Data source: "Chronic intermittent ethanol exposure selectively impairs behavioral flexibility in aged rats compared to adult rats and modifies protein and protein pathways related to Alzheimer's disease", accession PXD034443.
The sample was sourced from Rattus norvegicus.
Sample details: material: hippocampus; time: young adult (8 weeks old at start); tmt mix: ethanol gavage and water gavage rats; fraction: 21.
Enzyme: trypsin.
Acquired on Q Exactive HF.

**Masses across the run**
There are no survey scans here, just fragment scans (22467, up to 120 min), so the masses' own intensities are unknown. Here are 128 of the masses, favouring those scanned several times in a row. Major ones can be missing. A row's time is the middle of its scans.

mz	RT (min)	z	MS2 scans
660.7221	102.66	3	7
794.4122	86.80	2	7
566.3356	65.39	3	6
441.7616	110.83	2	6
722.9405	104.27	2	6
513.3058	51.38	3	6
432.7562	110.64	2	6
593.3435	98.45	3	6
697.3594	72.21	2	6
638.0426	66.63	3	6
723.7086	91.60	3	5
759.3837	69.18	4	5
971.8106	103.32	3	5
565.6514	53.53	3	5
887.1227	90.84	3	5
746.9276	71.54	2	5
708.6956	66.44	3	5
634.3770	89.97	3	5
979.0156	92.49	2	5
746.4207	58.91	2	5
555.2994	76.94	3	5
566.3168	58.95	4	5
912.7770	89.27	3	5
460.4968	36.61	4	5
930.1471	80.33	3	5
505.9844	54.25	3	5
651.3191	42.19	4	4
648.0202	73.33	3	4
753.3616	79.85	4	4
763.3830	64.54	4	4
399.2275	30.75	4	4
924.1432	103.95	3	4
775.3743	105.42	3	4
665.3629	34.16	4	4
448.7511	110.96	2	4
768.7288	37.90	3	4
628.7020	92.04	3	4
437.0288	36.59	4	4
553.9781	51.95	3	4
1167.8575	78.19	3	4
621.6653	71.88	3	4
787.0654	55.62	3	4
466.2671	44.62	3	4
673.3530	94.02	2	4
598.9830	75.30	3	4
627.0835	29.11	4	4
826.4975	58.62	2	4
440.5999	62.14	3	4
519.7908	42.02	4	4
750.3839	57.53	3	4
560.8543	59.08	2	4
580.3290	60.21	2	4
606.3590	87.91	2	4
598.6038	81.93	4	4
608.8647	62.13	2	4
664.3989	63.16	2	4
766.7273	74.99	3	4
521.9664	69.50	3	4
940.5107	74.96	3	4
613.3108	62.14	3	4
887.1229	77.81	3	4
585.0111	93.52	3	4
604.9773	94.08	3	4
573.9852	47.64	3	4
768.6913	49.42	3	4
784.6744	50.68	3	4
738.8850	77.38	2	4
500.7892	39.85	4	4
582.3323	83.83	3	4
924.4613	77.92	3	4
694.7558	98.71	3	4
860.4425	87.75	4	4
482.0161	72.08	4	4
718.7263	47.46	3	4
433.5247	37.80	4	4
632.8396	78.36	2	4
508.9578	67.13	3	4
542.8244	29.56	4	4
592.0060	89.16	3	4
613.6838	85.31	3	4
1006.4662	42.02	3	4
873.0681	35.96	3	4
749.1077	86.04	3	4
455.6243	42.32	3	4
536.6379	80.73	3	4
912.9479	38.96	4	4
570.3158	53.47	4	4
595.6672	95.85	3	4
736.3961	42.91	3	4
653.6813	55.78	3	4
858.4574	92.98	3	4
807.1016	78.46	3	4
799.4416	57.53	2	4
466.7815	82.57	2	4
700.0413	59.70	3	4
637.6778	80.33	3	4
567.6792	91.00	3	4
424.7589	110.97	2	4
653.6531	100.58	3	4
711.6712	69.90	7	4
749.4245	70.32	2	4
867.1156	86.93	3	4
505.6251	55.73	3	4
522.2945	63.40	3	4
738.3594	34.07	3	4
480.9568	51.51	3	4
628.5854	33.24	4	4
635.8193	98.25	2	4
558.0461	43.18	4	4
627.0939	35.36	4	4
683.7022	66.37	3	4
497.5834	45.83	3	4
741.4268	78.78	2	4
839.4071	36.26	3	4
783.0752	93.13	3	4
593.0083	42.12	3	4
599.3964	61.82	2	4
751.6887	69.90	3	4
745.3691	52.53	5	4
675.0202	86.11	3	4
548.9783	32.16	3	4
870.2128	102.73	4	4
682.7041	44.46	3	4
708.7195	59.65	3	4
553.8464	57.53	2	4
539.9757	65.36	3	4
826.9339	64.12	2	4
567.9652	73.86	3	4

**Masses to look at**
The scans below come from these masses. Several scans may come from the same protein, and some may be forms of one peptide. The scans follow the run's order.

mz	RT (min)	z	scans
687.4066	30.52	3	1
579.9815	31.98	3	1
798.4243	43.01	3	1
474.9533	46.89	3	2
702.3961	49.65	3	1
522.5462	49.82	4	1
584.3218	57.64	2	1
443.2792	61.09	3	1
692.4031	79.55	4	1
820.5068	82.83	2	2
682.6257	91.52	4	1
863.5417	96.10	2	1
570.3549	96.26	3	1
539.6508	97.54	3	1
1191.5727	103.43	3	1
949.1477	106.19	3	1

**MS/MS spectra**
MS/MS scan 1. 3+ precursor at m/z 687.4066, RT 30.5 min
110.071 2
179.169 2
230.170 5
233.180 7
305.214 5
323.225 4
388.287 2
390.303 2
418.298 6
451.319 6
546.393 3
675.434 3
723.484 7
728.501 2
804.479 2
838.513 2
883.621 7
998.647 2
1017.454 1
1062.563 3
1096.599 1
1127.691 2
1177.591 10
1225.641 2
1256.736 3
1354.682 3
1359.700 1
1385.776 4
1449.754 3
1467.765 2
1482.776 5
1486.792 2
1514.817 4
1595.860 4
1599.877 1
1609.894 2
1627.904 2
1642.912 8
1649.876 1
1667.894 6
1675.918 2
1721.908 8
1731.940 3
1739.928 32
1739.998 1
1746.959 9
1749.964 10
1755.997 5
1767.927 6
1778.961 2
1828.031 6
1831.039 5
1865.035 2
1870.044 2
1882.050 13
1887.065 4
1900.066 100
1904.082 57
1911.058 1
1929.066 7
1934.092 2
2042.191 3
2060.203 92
Labelled peaks:
- 451.319: y1
- 883.621: y2
- 998.647: y3
- 1127.691: y4
- 1256.736: y5
- 1385.776: y6
- 1514.817: y7
- 546.393: b2
- 675.434: b3
- 804.479: b4
- 1062.563: b6
- 1177.591: b7
- 1609.894: b8
- 2060.203: p
- 305.214: cleaved tag
Potential peptides:
* LK[+304.2071]EEEEDK[+304.2071]K[+304.2071] (90%)

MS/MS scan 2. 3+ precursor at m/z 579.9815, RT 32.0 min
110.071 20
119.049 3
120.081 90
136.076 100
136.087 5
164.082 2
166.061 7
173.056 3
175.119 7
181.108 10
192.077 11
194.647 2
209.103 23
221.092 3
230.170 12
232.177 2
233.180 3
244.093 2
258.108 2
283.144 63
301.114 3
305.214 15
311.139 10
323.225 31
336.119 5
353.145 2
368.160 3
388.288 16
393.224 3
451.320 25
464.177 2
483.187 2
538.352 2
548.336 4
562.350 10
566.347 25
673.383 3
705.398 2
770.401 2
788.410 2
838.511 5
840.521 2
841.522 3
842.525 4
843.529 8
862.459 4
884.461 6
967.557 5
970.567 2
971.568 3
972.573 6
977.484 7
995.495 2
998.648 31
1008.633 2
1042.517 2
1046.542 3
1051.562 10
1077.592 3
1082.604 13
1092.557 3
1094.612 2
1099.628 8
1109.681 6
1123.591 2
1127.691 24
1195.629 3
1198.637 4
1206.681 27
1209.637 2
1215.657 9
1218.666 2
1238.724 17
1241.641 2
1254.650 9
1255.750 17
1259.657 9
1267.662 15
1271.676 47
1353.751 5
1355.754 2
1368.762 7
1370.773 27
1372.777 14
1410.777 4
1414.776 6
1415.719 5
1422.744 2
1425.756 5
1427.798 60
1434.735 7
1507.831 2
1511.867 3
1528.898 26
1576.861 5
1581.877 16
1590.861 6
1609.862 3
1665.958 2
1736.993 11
Labelled peaks:
- 451.320: y1
- 566.347: y2
- 998.648: y3
- 1127.691: y4
- 1255.750: y5
- 1370.773: y6
- 1427.798: y7
- 1590.861: y8
- 311.139: b2
- 368.160: b3
- 483.187: b4
- 548.336: y2-18
- 1109.681: y4-18
- 1238.724: y5-17
- 1353.751: y6-17
- 1410.777: y7-17
- 705.398: y7-18^2
- 283.144: a2
- 173.056: int GD
- 221.092: int YG
- 244.093: int DQ
- 258.108: int QE
- 301.114: int GDQ
- 336.119: int YGD
- 464.177: int YGDQ
- 562.350: int EK[+304.2071]
- 120.081: imm. F
- 136.076: imm. Y
- 305.214: cleaved tag
Potential peptides:
* FYGDQEK[+304.2071]DK[+304.2071] (99%)

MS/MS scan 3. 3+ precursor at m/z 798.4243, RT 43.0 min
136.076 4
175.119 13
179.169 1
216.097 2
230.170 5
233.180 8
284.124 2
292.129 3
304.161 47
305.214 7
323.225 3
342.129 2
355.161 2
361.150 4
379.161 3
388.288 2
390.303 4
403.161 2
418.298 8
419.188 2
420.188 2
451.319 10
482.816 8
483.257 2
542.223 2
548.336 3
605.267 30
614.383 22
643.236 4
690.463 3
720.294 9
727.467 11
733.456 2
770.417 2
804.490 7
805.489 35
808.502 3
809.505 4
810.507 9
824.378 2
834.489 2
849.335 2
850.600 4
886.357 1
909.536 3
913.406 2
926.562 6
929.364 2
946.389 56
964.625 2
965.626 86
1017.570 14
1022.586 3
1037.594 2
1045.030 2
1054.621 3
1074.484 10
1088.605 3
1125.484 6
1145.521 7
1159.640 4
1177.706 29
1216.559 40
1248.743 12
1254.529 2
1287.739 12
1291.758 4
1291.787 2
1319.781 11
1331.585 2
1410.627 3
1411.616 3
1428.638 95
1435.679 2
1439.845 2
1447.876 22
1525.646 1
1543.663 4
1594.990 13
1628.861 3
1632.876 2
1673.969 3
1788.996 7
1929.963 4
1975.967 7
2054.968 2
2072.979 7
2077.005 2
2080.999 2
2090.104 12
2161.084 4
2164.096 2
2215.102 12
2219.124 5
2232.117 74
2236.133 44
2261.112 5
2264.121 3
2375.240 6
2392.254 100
Labelled peaks:
- 175.119: y1
- 304.161: y2
- 419.188: y3
- 605.267: y4
- 720.294: y5
- 849.335: y6
- 946.389: y7
- 1447.876: b8
- 1673.969: b10
- 1788.996: b11
- 2090.104: b13
- 929.364: y7-17
- 305.214: cleaved tag
Potential peptides:
* IK[+304.2071]DPDAAK[+304.2071]PEDWDER (99%)

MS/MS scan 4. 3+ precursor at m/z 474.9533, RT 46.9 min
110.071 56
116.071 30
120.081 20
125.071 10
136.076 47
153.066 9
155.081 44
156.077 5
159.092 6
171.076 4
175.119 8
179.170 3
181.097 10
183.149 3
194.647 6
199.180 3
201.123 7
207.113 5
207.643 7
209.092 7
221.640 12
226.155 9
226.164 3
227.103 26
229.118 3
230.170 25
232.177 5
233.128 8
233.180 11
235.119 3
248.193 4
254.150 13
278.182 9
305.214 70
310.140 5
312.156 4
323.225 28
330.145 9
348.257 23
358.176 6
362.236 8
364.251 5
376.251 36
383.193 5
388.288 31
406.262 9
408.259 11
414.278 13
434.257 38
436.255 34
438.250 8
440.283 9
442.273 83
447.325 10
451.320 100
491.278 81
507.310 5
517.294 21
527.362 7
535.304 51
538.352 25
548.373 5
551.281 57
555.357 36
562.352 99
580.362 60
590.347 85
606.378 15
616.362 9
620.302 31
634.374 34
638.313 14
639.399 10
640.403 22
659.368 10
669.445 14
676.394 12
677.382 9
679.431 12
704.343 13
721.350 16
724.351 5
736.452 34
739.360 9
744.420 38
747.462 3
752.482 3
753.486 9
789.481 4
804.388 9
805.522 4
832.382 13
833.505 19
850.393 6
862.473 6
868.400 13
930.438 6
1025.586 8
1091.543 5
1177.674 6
Labelled peaks:
- 451.320: y1
- 226.164: y1^2
- 580.362: y2
- 679.431: y3
- 736.452: y4
- 833.505: y5
- 434.257: b1
- 491.278: b2
- 590.347: b3
- 744.420: b5
- 406.262: a1
- 562.352: a3
- 254.150: int GVP
- 383.193: int PGVE
- 305.214: cleaved tag
Potential peptides:
* [+304.2071]-EGVPGVEK[+304.2071] (99%)

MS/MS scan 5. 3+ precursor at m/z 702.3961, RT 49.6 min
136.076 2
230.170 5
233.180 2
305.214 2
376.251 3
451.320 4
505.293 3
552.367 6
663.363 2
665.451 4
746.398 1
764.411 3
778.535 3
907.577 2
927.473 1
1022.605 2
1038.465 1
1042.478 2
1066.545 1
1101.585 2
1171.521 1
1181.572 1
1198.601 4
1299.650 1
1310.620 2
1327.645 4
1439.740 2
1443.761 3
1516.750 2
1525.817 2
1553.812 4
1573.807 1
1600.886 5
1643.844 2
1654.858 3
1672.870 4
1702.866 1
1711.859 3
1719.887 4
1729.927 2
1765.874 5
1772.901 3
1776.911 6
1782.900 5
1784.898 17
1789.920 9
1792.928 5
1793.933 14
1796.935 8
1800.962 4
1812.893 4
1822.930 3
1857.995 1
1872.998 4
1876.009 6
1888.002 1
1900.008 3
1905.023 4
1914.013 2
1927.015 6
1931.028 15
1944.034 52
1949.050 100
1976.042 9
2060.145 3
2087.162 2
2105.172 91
Labelled peaks:
- 451.320: y1
- 552.367: y2
- 665.451: y3
- 778.535: y4
- 907.577: y5
- 1022.605: y6
- 1600.886: y11
- 1729.927: y12
- 376.251: b1
- 505.293: b2
- 663.363: b4
- 764.411: b5
- 927.473: b6
- 1198.601: b8
- 1327.645: b9
- 1553.812: b11
- 1654.858: b12
- 746.398: b5-18
- 1066.545: b7-17
- 1181.572: b8-17
- 1310.620: b9-17
- 1299.650: a9
- 1525.817: a11
- 2105.172: p
- 136.076: imm. Y
- 305.214: cleaved tag
Potential peptides:
* [+304.2071]-AEGTTYRDELLTK[+304.2071] (90%)

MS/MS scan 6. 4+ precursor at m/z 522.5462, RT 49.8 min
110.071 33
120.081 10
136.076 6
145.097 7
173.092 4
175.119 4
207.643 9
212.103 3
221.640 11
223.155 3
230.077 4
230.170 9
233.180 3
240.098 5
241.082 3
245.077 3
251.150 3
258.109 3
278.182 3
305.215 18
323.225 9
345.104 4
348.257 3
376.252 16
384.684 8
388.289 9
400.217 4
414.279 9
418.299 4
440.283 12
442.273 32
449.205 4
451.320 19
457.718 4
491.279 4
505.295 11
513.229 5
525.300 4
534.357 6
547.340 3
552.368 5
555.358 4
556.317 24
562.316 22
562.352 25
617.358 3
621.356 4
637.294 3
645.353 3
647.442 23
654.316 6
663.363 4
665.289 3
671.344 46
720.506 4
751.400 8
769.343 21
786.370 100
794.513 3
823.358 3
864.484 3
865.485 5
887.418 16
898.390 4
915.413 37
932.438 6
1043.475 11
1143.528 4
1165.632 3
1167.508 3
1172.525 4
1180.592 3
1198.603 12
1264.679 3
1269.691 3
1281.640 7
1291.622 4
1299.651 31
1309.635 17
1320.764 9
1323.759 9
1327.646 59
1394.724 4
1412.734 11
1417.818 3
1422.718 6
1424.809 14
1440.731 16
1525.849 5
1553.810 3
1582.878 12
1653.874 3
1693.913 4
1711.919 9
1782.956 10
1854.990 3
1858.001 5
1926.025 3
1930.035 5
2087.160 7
Compared with scan 5, the neutral mass is about 18.01 Da lighter. The peaks in common include that scan's b1, b2, b4, b8, b9, b11 and y1. Moved by the same mass: scan 5's y2 to 534.357, y3 to 647.442, y11 to 1582.878, y12 to 1711.919.
Labelled peaks:
- 451.320: y1
- 534.357: y2
- 647.442: y3
- 1323.759: y8
- 1424.809: y9
- 1525.849: y10
- 1582.878: y11
- 1711.919: y12
- 376.252: b1
- 505.295: b2
- 562.316: b3
- 663.363: b4
- 1198.603: b8
- 1327.646: b9
- 1440.731: b10
- 1553.810: b11
- 1693.913: y12-18
- 645.353: b4-18
- 1180.592: b8-18
- 1309.635: b9-18
- 1422.718: b10-18
- 348.257: a1
- 1299.651: a9
- 1412.734: a10
- 2087.160: p
- 136.076: imm. Y
- 305.215: cleaved tag
Potential peptides:
* [+304.2071]-AEGTTYRDELLT[-18.0106]K[+304.2071] (70%)
* none of these (30%)

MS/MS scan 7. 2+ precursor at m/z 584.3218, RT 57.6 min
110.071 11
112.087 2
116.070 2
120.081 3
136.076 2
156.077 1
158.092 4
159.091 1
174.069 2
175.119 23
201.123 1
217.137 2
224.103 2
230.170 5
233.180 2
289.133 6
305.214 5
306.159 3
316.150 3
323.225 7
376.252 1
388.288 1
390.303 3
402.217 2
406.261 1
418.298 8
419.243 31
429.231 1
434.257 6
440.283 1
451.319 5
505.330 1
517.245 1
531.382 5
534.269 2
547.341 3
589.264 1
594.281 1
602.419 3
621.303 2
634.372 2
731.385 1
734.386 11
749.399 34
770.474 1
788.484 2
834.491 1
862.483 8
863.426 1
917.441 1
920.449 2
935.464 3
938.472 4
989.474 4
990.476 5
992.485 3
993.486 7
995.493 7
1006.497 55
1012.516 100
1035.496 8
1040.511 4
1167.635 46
Labelled peaks:
- 175.119: y1
- 306.159: y2
- 419.243: y3
- 534.269: y4
- 621.303: y5
- 734.386: y6
- 434.257: b1
- 547.341: b2
- 634.372: b3
- 749.399: b4
- 862.483: b5
- 158.092: y1-17
- 289.133: y2-17
- 402.217: y3-17
- 517.245: y4-17
- 731.385: b4-18
- 406.261: a1
- 834.491: a5
- 1167.635: p
- 316.150: int LSD
- 429.231: int LSDI
- 112.087: imm. R-17
- 305.214: cleaved tag
Potential peptides:
* [+304.2071]-ELSDIMR (99%)

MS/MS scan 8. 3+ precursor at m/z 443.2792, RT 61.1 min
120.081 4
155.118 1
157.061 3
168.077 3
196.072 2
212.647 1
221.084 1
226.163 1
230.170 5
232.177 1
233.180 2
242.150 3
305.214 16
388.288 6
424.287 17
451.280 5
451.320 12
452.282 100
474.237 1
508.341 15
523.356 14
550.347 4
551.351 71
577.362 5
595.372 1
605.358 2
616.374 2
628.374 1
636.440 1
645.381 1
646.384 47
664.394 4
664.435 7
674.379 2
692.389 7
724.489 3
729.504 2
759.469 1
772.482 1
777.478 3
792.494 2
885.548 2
Labelled peaks:
- 451.320: y1
- 226.163: y1^2
- 508.341: y2
- 595.372: y3
- 664.394: y4
- 777.478: y5
- 452.282: b1
- 551.351: b2
- 664.435: b3
- 577.362: y3-18
- 646.384: y4-18
- 759.469: y5-18
- 424.287: a1
- 523.356: a2
- 636.440: a3
- 157.061: int S[-18.0106]S
- 120.081: imm. F
- 305.214: cleaved tag
Potential peptides:
* [+304.2071]-FVLS[-18.0106]SGK[+304.2071] (75%)
* [+304.2071]-FVLSS[-18.0106]GK[+304.2071] (15%)
The fragments leave the site open.

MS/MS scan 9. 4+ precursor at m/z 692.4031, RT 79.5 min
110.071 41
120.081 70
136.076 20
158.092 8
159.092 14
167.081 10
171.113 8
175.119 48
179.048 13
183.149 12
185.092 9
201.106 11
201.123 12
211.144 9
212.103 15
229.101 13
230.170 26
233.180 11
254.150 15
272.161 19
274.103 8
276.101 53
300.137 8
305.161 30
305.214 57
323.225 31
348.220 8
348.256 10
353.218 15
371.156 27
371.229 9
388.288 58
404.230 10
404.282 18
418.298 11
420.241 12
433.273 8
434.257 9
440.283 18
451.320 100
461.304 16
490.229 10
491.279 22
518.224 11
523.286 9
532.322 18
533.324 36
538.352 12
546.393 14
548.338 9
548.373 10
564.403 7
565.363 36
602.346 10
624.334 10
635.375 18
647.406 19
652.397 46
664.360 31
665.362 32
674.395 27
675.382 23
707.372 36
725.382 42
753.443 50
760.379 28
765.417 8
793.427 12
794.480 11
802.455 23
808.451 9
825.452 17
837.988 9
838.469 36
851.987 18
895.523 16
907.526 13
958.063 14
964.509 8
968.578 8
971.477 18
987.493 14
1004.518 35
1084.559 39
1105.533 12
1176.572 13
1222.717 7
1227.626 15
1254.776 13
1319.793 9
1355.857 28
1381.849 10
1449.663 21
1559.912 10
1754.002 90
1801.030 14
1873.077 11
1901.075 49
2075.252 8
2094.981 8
Labelled peaks:
- 451.320: y1
- 565.363: y2
- 652.397: y3
- 753.443: y4
- 523.286: b2
- 624.334: b3
- 725.382: b4
- 838.469: b5
- 1754.002: b11
- 1901.075: b12
- 548.338: y2-17
- 635.375: y3-17
- 707.372: b4-18
- 1873.077: a12
- 274.103: int SAD
- 371.156: int PSAD
- 518.224: int PSADF
- 120.081: imm. F
- 305.214: cleaved tag
Potential peptides:
* [+304.2071]-SMTTILK[+304.2071]PSADFLTSNK[+304.2071] (99%)

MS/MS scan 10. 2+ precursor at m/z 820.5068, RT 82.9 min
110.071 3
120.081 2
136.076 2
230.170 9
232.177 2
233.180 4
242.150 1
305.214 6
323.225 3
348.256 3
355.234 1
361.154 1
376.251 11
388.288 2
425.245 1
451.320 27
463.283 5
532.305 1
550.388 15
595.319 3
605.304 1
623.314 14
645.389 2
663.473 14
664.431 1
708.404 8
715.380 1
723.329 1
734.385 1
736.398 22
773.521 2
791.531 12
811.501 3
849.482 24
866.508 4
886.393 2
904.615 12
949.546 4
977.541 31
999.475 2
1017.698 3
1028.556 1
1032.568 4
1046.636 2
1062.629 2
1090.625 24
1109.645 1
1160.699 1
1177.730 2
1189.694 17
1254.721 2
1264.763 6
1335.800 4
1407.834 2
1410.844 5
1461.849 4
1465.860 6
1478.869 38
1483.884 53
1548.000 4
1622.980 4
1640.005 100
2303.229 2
Labelled peaks:
- 451.320: y1
- 550.388: y2
- 663.473: y3
- 791.531: y4
- 904.615: y5
- 1017.698: y6
- 1177.730: y7
- 1264.763: y8
- 376.251: b1
- 463.283: b2
- 623.314: b3
- 736.398: b4
- 849.482: b5
- 977.541: b6
- 1090.625: b7
- 1189.694: b8
- 773.521: y4-18
- 1160.699: y7-17
- 605.304: b3-18
- 348.256: a1
- 595.319: a3
- 708.404: a4
- 949.546: a6
- 1062.629: a7
- 811.501: p-18^2
- 1640.005: p
- 242.150: int LQ
- 355.234: int ILQ
- 361.154: int SC[+57.0215]I
- 305.214: cleaved tag
Potential peptides:
* [+304.2071]-ASC[+57.0215]ILQLVK[+304.2071] (99%)

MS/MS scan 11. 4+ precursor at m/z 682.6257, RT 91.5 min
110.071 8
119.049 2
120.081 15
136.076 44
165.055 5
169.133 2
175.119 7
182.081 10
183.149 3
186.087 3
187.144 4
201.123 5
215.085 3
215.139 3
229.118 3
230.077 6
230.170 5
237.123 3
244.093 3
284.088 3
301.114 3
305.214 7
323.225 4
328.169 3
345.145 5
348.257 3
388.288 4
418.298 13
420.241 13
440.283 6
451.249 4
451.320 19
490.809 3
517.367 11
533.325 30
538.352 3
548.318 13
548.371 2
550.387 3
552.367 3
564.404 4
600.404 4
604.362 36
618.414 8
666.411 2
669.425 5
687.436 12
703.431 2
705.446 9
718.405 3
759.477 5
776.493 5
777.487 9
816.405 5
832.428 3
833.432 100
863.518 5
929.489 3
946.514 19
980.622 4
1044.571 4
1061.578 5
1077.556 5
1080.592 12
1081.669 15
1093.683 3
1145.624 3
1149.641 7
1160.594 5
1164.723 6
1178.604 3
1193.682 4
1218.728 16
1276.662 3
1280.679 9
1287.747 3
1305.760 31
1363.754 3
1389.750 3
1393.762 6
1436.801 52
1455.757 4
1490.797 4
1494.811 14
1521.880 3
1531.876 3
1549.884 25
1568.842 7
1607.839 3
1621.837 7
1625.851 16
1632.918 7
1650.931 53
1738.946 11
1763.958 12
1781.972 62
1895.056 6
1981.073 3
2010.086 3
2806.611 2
Labelled peaks:
- 175.119: y1
- 548.318: y4
- 980.622: y5
- 490.809: y5^2
- 1081.669: y6
- 1218.728: y7
- 1305.760: y8
- 1436.801: y9
- 1549.884: y10
- 1650.931: y11
- 1781.972: y12
- 1895.056: y13
- 2010.086: y14
- 420.241: b1
- 533.325: b2
- 604.362: b3
- 718.405: b4
- 833.432: b5
- 946.514: b6
- 1077.556: b7
- 1178.604: b8
- 1287.747: y8-18
- 1531.876: y10-18
- 1632.918: y11-18
- 1763.958: y12-18
- 1145.624: y17-18^2
- 816.405: b5-17
- 929.489: b6-17
- 1160.594: b8-18
- 186.087: int AN
- 187.144: int TL-28
- 201.123: int DI-28
- 215.139: int TL
- 229.118: int DI
- 230.077: int ND
- 301.114: int AND
- 110.071: imm. H
- 136.076: imm. Y
- 305.214: cleaved tag
Potential peptides:
* [+304.2071]-DLANDIMTLMSHTK[+304.2071]PYIR (99%)

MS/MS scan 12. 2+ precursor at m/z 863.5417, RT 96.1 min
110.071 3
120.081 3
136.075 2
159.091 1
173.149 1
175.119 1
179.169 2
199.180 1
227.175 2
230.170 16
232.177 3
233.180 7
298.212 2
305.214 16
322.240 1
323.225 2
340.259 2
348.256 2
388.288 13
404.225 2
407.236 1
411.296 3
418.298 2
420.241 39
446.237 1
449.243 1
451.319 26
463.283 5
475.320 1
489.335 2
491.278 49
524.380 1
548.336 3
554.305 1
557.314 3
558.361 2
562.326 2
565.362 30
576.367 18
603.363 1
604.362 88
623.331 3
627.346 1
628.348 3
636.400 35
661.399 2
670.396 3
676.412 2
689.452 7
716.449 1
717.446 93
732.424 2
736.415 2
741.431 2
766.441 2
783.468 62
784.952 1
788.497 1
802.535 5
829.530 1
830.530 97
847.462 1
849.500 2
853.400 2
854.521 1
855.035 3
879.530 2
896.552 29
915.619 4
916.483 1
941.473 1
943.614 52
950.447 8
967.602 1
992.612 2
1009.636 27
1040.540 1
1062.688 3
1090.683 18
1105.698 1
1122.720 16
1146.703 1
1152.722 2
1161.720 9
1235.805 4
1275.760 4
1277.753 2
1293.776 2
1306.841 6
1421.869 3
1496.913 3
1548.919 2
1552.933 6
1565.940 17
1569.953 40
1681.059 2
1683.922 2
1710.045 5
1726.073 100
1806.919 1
Labelled peaks:
- 451.319: y1
- 565.362: y2
- 636.400: y3
- 783.468: y4
- 896.552: y5
- 1009.636: y6
- 1122.720: y7
- 1235.805: y8
- 1306.841: y9
- 420.241: b1
- 491.278: b2
- 604.362: b3
- 717.446: b4
- 830.530: b5
- 943.614: b6
- 1090.683: b7
- 1161.720: b8
- 1275.760: b9
- 548.336: y2-17
- 766.441: y4-17
- 879.530: y5-17
- 992.612: y6-17
- 1105.698: y7-17
- 463.283: a2
- 576.367: a3
- 689.452: a4
- 802.535: a5
- 915.619: a6
- 1062.688: a7
- 855.035: p-17^2
- 1726.073: p
- 199.180: int II-28
- 227.175: int II
- 298.212: int AII
- 340.259: int IIL
- 411.296: int AIIL
- 446.237: int IFAN
- 120.081: imm. F
- 305.214: cleaved tag
Potential peptides:
* [+304.2071]-DAIILIFANK[+304.2071] (90%)
* [+304.2071]-DALLLIFANK[+304.2071] (10%)
Leucine and isoleucine cannot be told apart here.

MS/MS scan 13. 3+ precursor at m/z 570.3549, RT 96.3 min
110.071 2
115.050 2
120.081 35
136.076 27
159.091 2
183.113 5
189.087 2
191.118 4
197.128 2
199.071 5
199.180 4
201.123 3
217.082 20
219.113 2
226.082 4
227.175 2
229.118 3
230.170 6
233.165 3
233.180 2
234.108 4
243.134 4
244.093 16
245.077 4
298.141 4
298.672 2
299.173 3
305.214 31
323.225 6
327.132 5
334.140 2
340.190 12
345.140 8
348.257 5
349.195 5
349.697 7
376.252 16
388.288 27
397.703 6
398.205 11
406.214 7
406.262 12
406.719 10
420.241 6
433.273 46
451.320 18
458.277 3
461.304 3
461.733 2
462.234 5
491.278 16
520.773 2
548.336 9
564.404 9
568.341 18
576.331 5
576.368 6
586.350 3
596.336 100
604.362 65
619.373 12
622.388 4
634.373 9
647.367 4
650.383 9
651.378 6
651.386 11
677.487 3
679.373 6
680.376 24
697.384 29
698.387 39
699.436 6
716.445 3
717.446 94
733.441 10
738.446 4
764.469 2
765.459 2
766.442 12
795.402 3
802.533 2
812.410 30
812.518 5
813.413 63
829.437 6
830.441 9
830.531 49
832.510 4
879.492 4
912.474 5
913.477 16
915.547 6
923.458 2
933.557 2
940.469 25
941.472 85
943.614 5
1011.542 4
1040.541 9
Labelled peaks:
- 451.320: y1
- 548.336: y2
- 619.373: y3
- 766.442: y4
- 420.241: b1
- 491.278: b2
- 604.362: b3
- 717.446: b4
- 830.531: b5
- 943.614: b6
- 586.350: b3-18
- 699.436: b4-18
- 812.518: b5-18
- 576.368: a3
- 802.533: a5
- 120.081: imm. F
- 305.214: cleaved tag
Potential peptides:
* [+304.2071]-DALLLIFAN[-17.0265]K[+304.2071] (35%)
* [+304.2071]-DAIILIFAN[-17.0265]K[+304.2071] (35%)
* none of these (30%)
Leucine and isoleucine cannot be told apart here.

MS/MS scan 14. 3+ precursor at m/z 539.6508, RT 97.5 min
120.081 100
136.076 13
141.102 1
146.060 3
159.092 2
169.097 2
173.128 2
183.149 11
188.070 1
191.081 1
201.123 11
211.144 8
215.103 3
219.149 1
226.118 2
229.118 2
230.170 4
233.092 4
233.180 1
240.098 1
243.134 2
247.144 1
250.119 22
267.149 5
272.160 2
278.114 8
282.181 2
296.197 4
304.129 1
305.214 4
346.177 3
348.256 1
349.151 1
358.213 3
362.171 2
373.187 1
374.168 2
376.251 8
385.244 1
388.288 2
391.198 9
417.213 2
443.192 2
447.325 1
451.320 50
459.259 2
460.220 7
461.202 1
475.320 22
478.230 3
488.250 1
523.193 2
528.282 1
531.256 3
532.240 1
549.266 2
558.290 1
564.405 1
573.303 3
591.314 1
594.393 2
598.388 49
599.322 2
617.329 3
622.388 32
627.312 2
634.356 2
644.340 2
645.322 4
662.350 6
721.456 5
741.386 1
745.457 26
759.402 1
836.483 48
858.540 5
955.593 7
Labelled peaks:
- 451.320: y1
- 598.388: y2
- 745.457: y3
- 858.540: y4
- 955.593: y5
- 278.114: b2
- 391.198: b3
- 478.230: b4
- 591.314: b5
- 662.350: b6
- 759.402: b7
- 373.187: b3-18
- 374.168: b3-17
- 460.220: b4-18
- 461.202: b4-17
- 573.303: b5-18
- 644.340: b6-18
- 645.322: b6-17
- 741.386: b7-18
- 250.119: a2
- 634.356: a6
- 141.102: int AP-28
- 169.097: int AP
- 173.128: int LS-28
- 183.149: int PL-28
- 201.123: int LS
- 211.144: int PL
- 272.160: int SLA
- 282.181: int LAP
- 358.213: int PLF
- 385.244: int LSLA
- 120.081: imm. F
- 136.076: imm. Y
- 305.214: cleaved tag
Potential peptides:
* NYLSLAPLFFK[+304.2071] (99%)

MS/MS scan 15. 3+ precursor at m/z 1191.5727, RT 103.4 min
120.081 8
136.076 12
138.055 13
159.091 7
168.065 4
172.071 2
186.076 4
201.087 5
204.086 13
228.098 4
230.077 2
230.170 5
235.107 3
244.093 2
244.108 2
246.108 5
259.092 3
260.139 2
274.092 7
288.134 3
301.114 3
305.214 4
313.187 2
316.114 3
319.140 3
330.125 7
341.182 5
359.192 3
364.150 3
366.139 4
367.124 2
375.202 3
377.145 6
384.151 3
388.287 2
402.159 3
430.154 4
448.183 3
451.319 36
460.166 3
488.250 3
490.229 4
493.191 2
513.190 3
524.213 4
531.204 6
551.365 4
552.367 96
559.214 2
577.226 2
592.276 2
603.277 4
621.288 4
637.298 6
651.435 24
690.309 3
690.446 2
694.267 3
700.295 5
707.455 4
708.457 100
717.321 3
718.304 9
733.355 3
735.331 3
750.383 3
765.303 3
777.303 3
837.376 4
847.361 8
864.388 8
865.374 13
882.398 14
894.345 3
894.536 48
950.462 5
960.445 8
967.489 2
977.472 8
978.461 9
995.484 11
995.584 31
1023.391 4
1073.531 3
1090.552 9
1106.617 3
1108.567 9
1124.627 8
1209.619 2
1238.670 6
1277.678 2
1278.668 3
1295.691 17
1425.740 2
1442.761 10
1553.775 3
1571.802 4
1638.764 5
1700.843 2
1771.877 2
Labelled peaks:
- 451.319: y1
- 552.367: y2
- 651.435: y3
- 708.457: y4
- 894.536: y5
- 995.584: y6
- 1124.627: y7
- 1238.670: y8
- 1295.691: y9
- 1442.761: y10
- 1571.802: y11
- 1700.843: y12
- 1771.877: y13
- 246.108: b3
- 359.192: b4
- 621.288: b6
- 735.331: b7
- 882.398: b8
- 995.484: b9
- 1108.567: b10
- 1209.619: b11
- 1638.764: b15
- 690.446: y4-18
- 1106.617: y7-18
- 1277.678: y9-18
- 1278.668: y9-17
- 1425.740: y10-17
- 228.098: b3-18
- 341.182: b4-18
- 488.250: b5-18
- 603.277: b6-18
- 717.321: b7-18
- 718.304: b7-17
- 864.388: b8-18
- 865.374: b8-17
- 977.472: b9-18
- 978.461: b9-17
- 1090.552: b10-18
- 967.489: a9
- 172.071: int GN
- 201.087: int EA
- 230.077: int DN
- 235.107: int AY
- 244.093: int NE
- 244.108: int WG
- 259.092: int EE
- 260.139: int TW-28
- 288.134: int TW
- 301.114: int GNE
- 316.114: int DEA
- 319.140: int FGN
- 364.150: int EAY
- 375.202: int NFL
- 377.145: int FDN
- 402.159: int GNET
- 430.154: int NDEA
- 448.183: int EFGN
- 460.166: int TNDE
- 490.229: int IFDN
- 493.191: int YAEE
- 524.213: int FDNF
- 120.081: imm. F
- 136.076: imm. Y
- 159.091: imm. W
- 305.214: cleaved tag
Potential peptides:
* SGTIFDNFLITNDEAYAEEFGNETWGVTK[+304.2071] (99%)

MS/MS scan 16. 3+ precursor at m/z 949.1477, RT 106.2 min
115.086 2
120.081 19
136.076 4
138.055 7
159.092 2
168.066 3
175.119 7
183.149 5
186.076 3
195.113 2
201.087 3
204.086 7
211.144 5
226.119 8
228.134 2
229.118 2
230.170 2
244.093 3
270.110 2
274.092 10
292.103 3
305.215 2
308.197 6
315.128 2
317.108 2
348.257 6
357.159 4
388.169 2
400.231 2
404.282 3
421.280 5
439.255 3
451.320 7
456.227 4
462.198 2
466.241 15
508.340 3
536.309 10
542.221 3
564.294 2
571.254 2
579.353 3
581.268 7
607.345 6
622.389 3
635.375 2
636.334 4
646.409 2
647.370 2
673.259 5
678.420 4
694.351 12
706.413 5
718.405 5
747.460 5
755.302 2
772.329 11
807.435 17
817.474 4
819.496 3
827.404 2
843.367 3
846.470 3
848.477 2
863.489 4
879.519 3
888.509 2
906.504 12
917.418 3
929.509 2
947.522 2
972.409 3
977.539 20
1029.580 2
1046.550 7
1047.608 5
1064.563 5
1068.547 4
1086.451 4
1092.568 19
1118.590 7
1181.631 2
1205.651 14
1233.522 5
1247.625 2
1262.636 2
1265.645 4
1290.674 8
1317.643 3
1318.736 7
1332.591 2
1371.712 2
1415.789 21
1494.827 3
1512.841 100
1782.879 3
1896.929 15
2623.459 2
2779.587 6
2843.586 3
Labelled peaks: no ion series assigned
Potential peptides: no peptide assigned

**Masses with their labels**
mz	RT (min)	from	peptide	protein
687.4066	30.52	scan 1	LK[+304.2071]EEEEDK[+304.2071]K[+304.2071]	Calr
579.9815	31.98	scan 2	FYGDQEK[+304.2071]DK[+304.2071]	Calr
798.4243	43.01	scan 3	IK[+304.2071]DPDAAK[+304.2071]PEDWDER	Calr
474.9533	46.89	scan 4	[+304.2071]-EGVPGVEK[+304.2071]	Ap3d1
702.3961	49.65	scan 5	[+304.2071]-AEGTTYRDELLTK[+304.2071]	Ap3d1
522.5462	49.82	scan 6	[+304.2071]-AEGTTYRDELLT[-18.0106]K[+304.2071] (uncertain)	Ap3d1, if the peptide is right
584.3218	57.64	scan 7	[+304.2071]-ELSDIMR	Dock9
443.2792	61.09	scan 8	[+304.2071]-FVLS[-18.0106]SGK[+304.2071] (site uncertain)	Calr
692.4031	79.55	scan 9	[+304.2071]-SMTTILK[+304.2071]PSADFLTSNK[+304.2071]	Dock9
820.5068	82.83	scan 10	[+304.2071]-ASC[+57.0215]ILQLVK[+304.2071]	Ap3d1
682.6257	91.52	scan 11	[+304.2071]-DLANDIMTLMSHTK[+304.2071]PYIR	Ap3d1
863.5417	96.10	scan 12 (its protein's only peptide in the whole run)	[+304.2071]-DAIILIFANK[+304.2071]	Arf6 (or a close relative) (rests on one peptide)
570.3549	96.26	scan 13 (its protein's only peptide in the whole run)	[+304.2071]-DALLLIFAN[-17.0265]K[+304.2071] (only a guess)	Arf6 (or a close relative), if the peptide is right (rests on one peptide)
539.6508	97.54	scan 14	NYLSLAPLFFK[+304.2071]	Ap3d1
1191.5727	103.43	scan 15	SGTIFDNFLITNDEAYAEEFGNETWGVTK[+304.2071]	Calr
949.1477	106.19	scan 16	unknown	-

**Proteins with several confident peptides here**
- Scans 1, 2, 3, 8 and 15: 5 peptides of Calreticulin (Calr, P18418). These scans cover residues 49-64, 208-222, 323-351 and 367-375 of its 416 residues.
- Scans 4, 5, 10, 11 and 14: 5 peptides of AP-3 complex subunit delta-1 (Ap3d1, F7F0K5). These scans cover residues 146-163, 217-227, 387-399, 572-580 and 829-836 of its 1204 residues. Scan 6 may belong here too.
- Scans 7 and 9: 2 peptides of Dedicator of cytokinesis 9 (Dock9, F1LSM8). These scans cover residues 936-952 and 2068-2074 of its 2116 residues.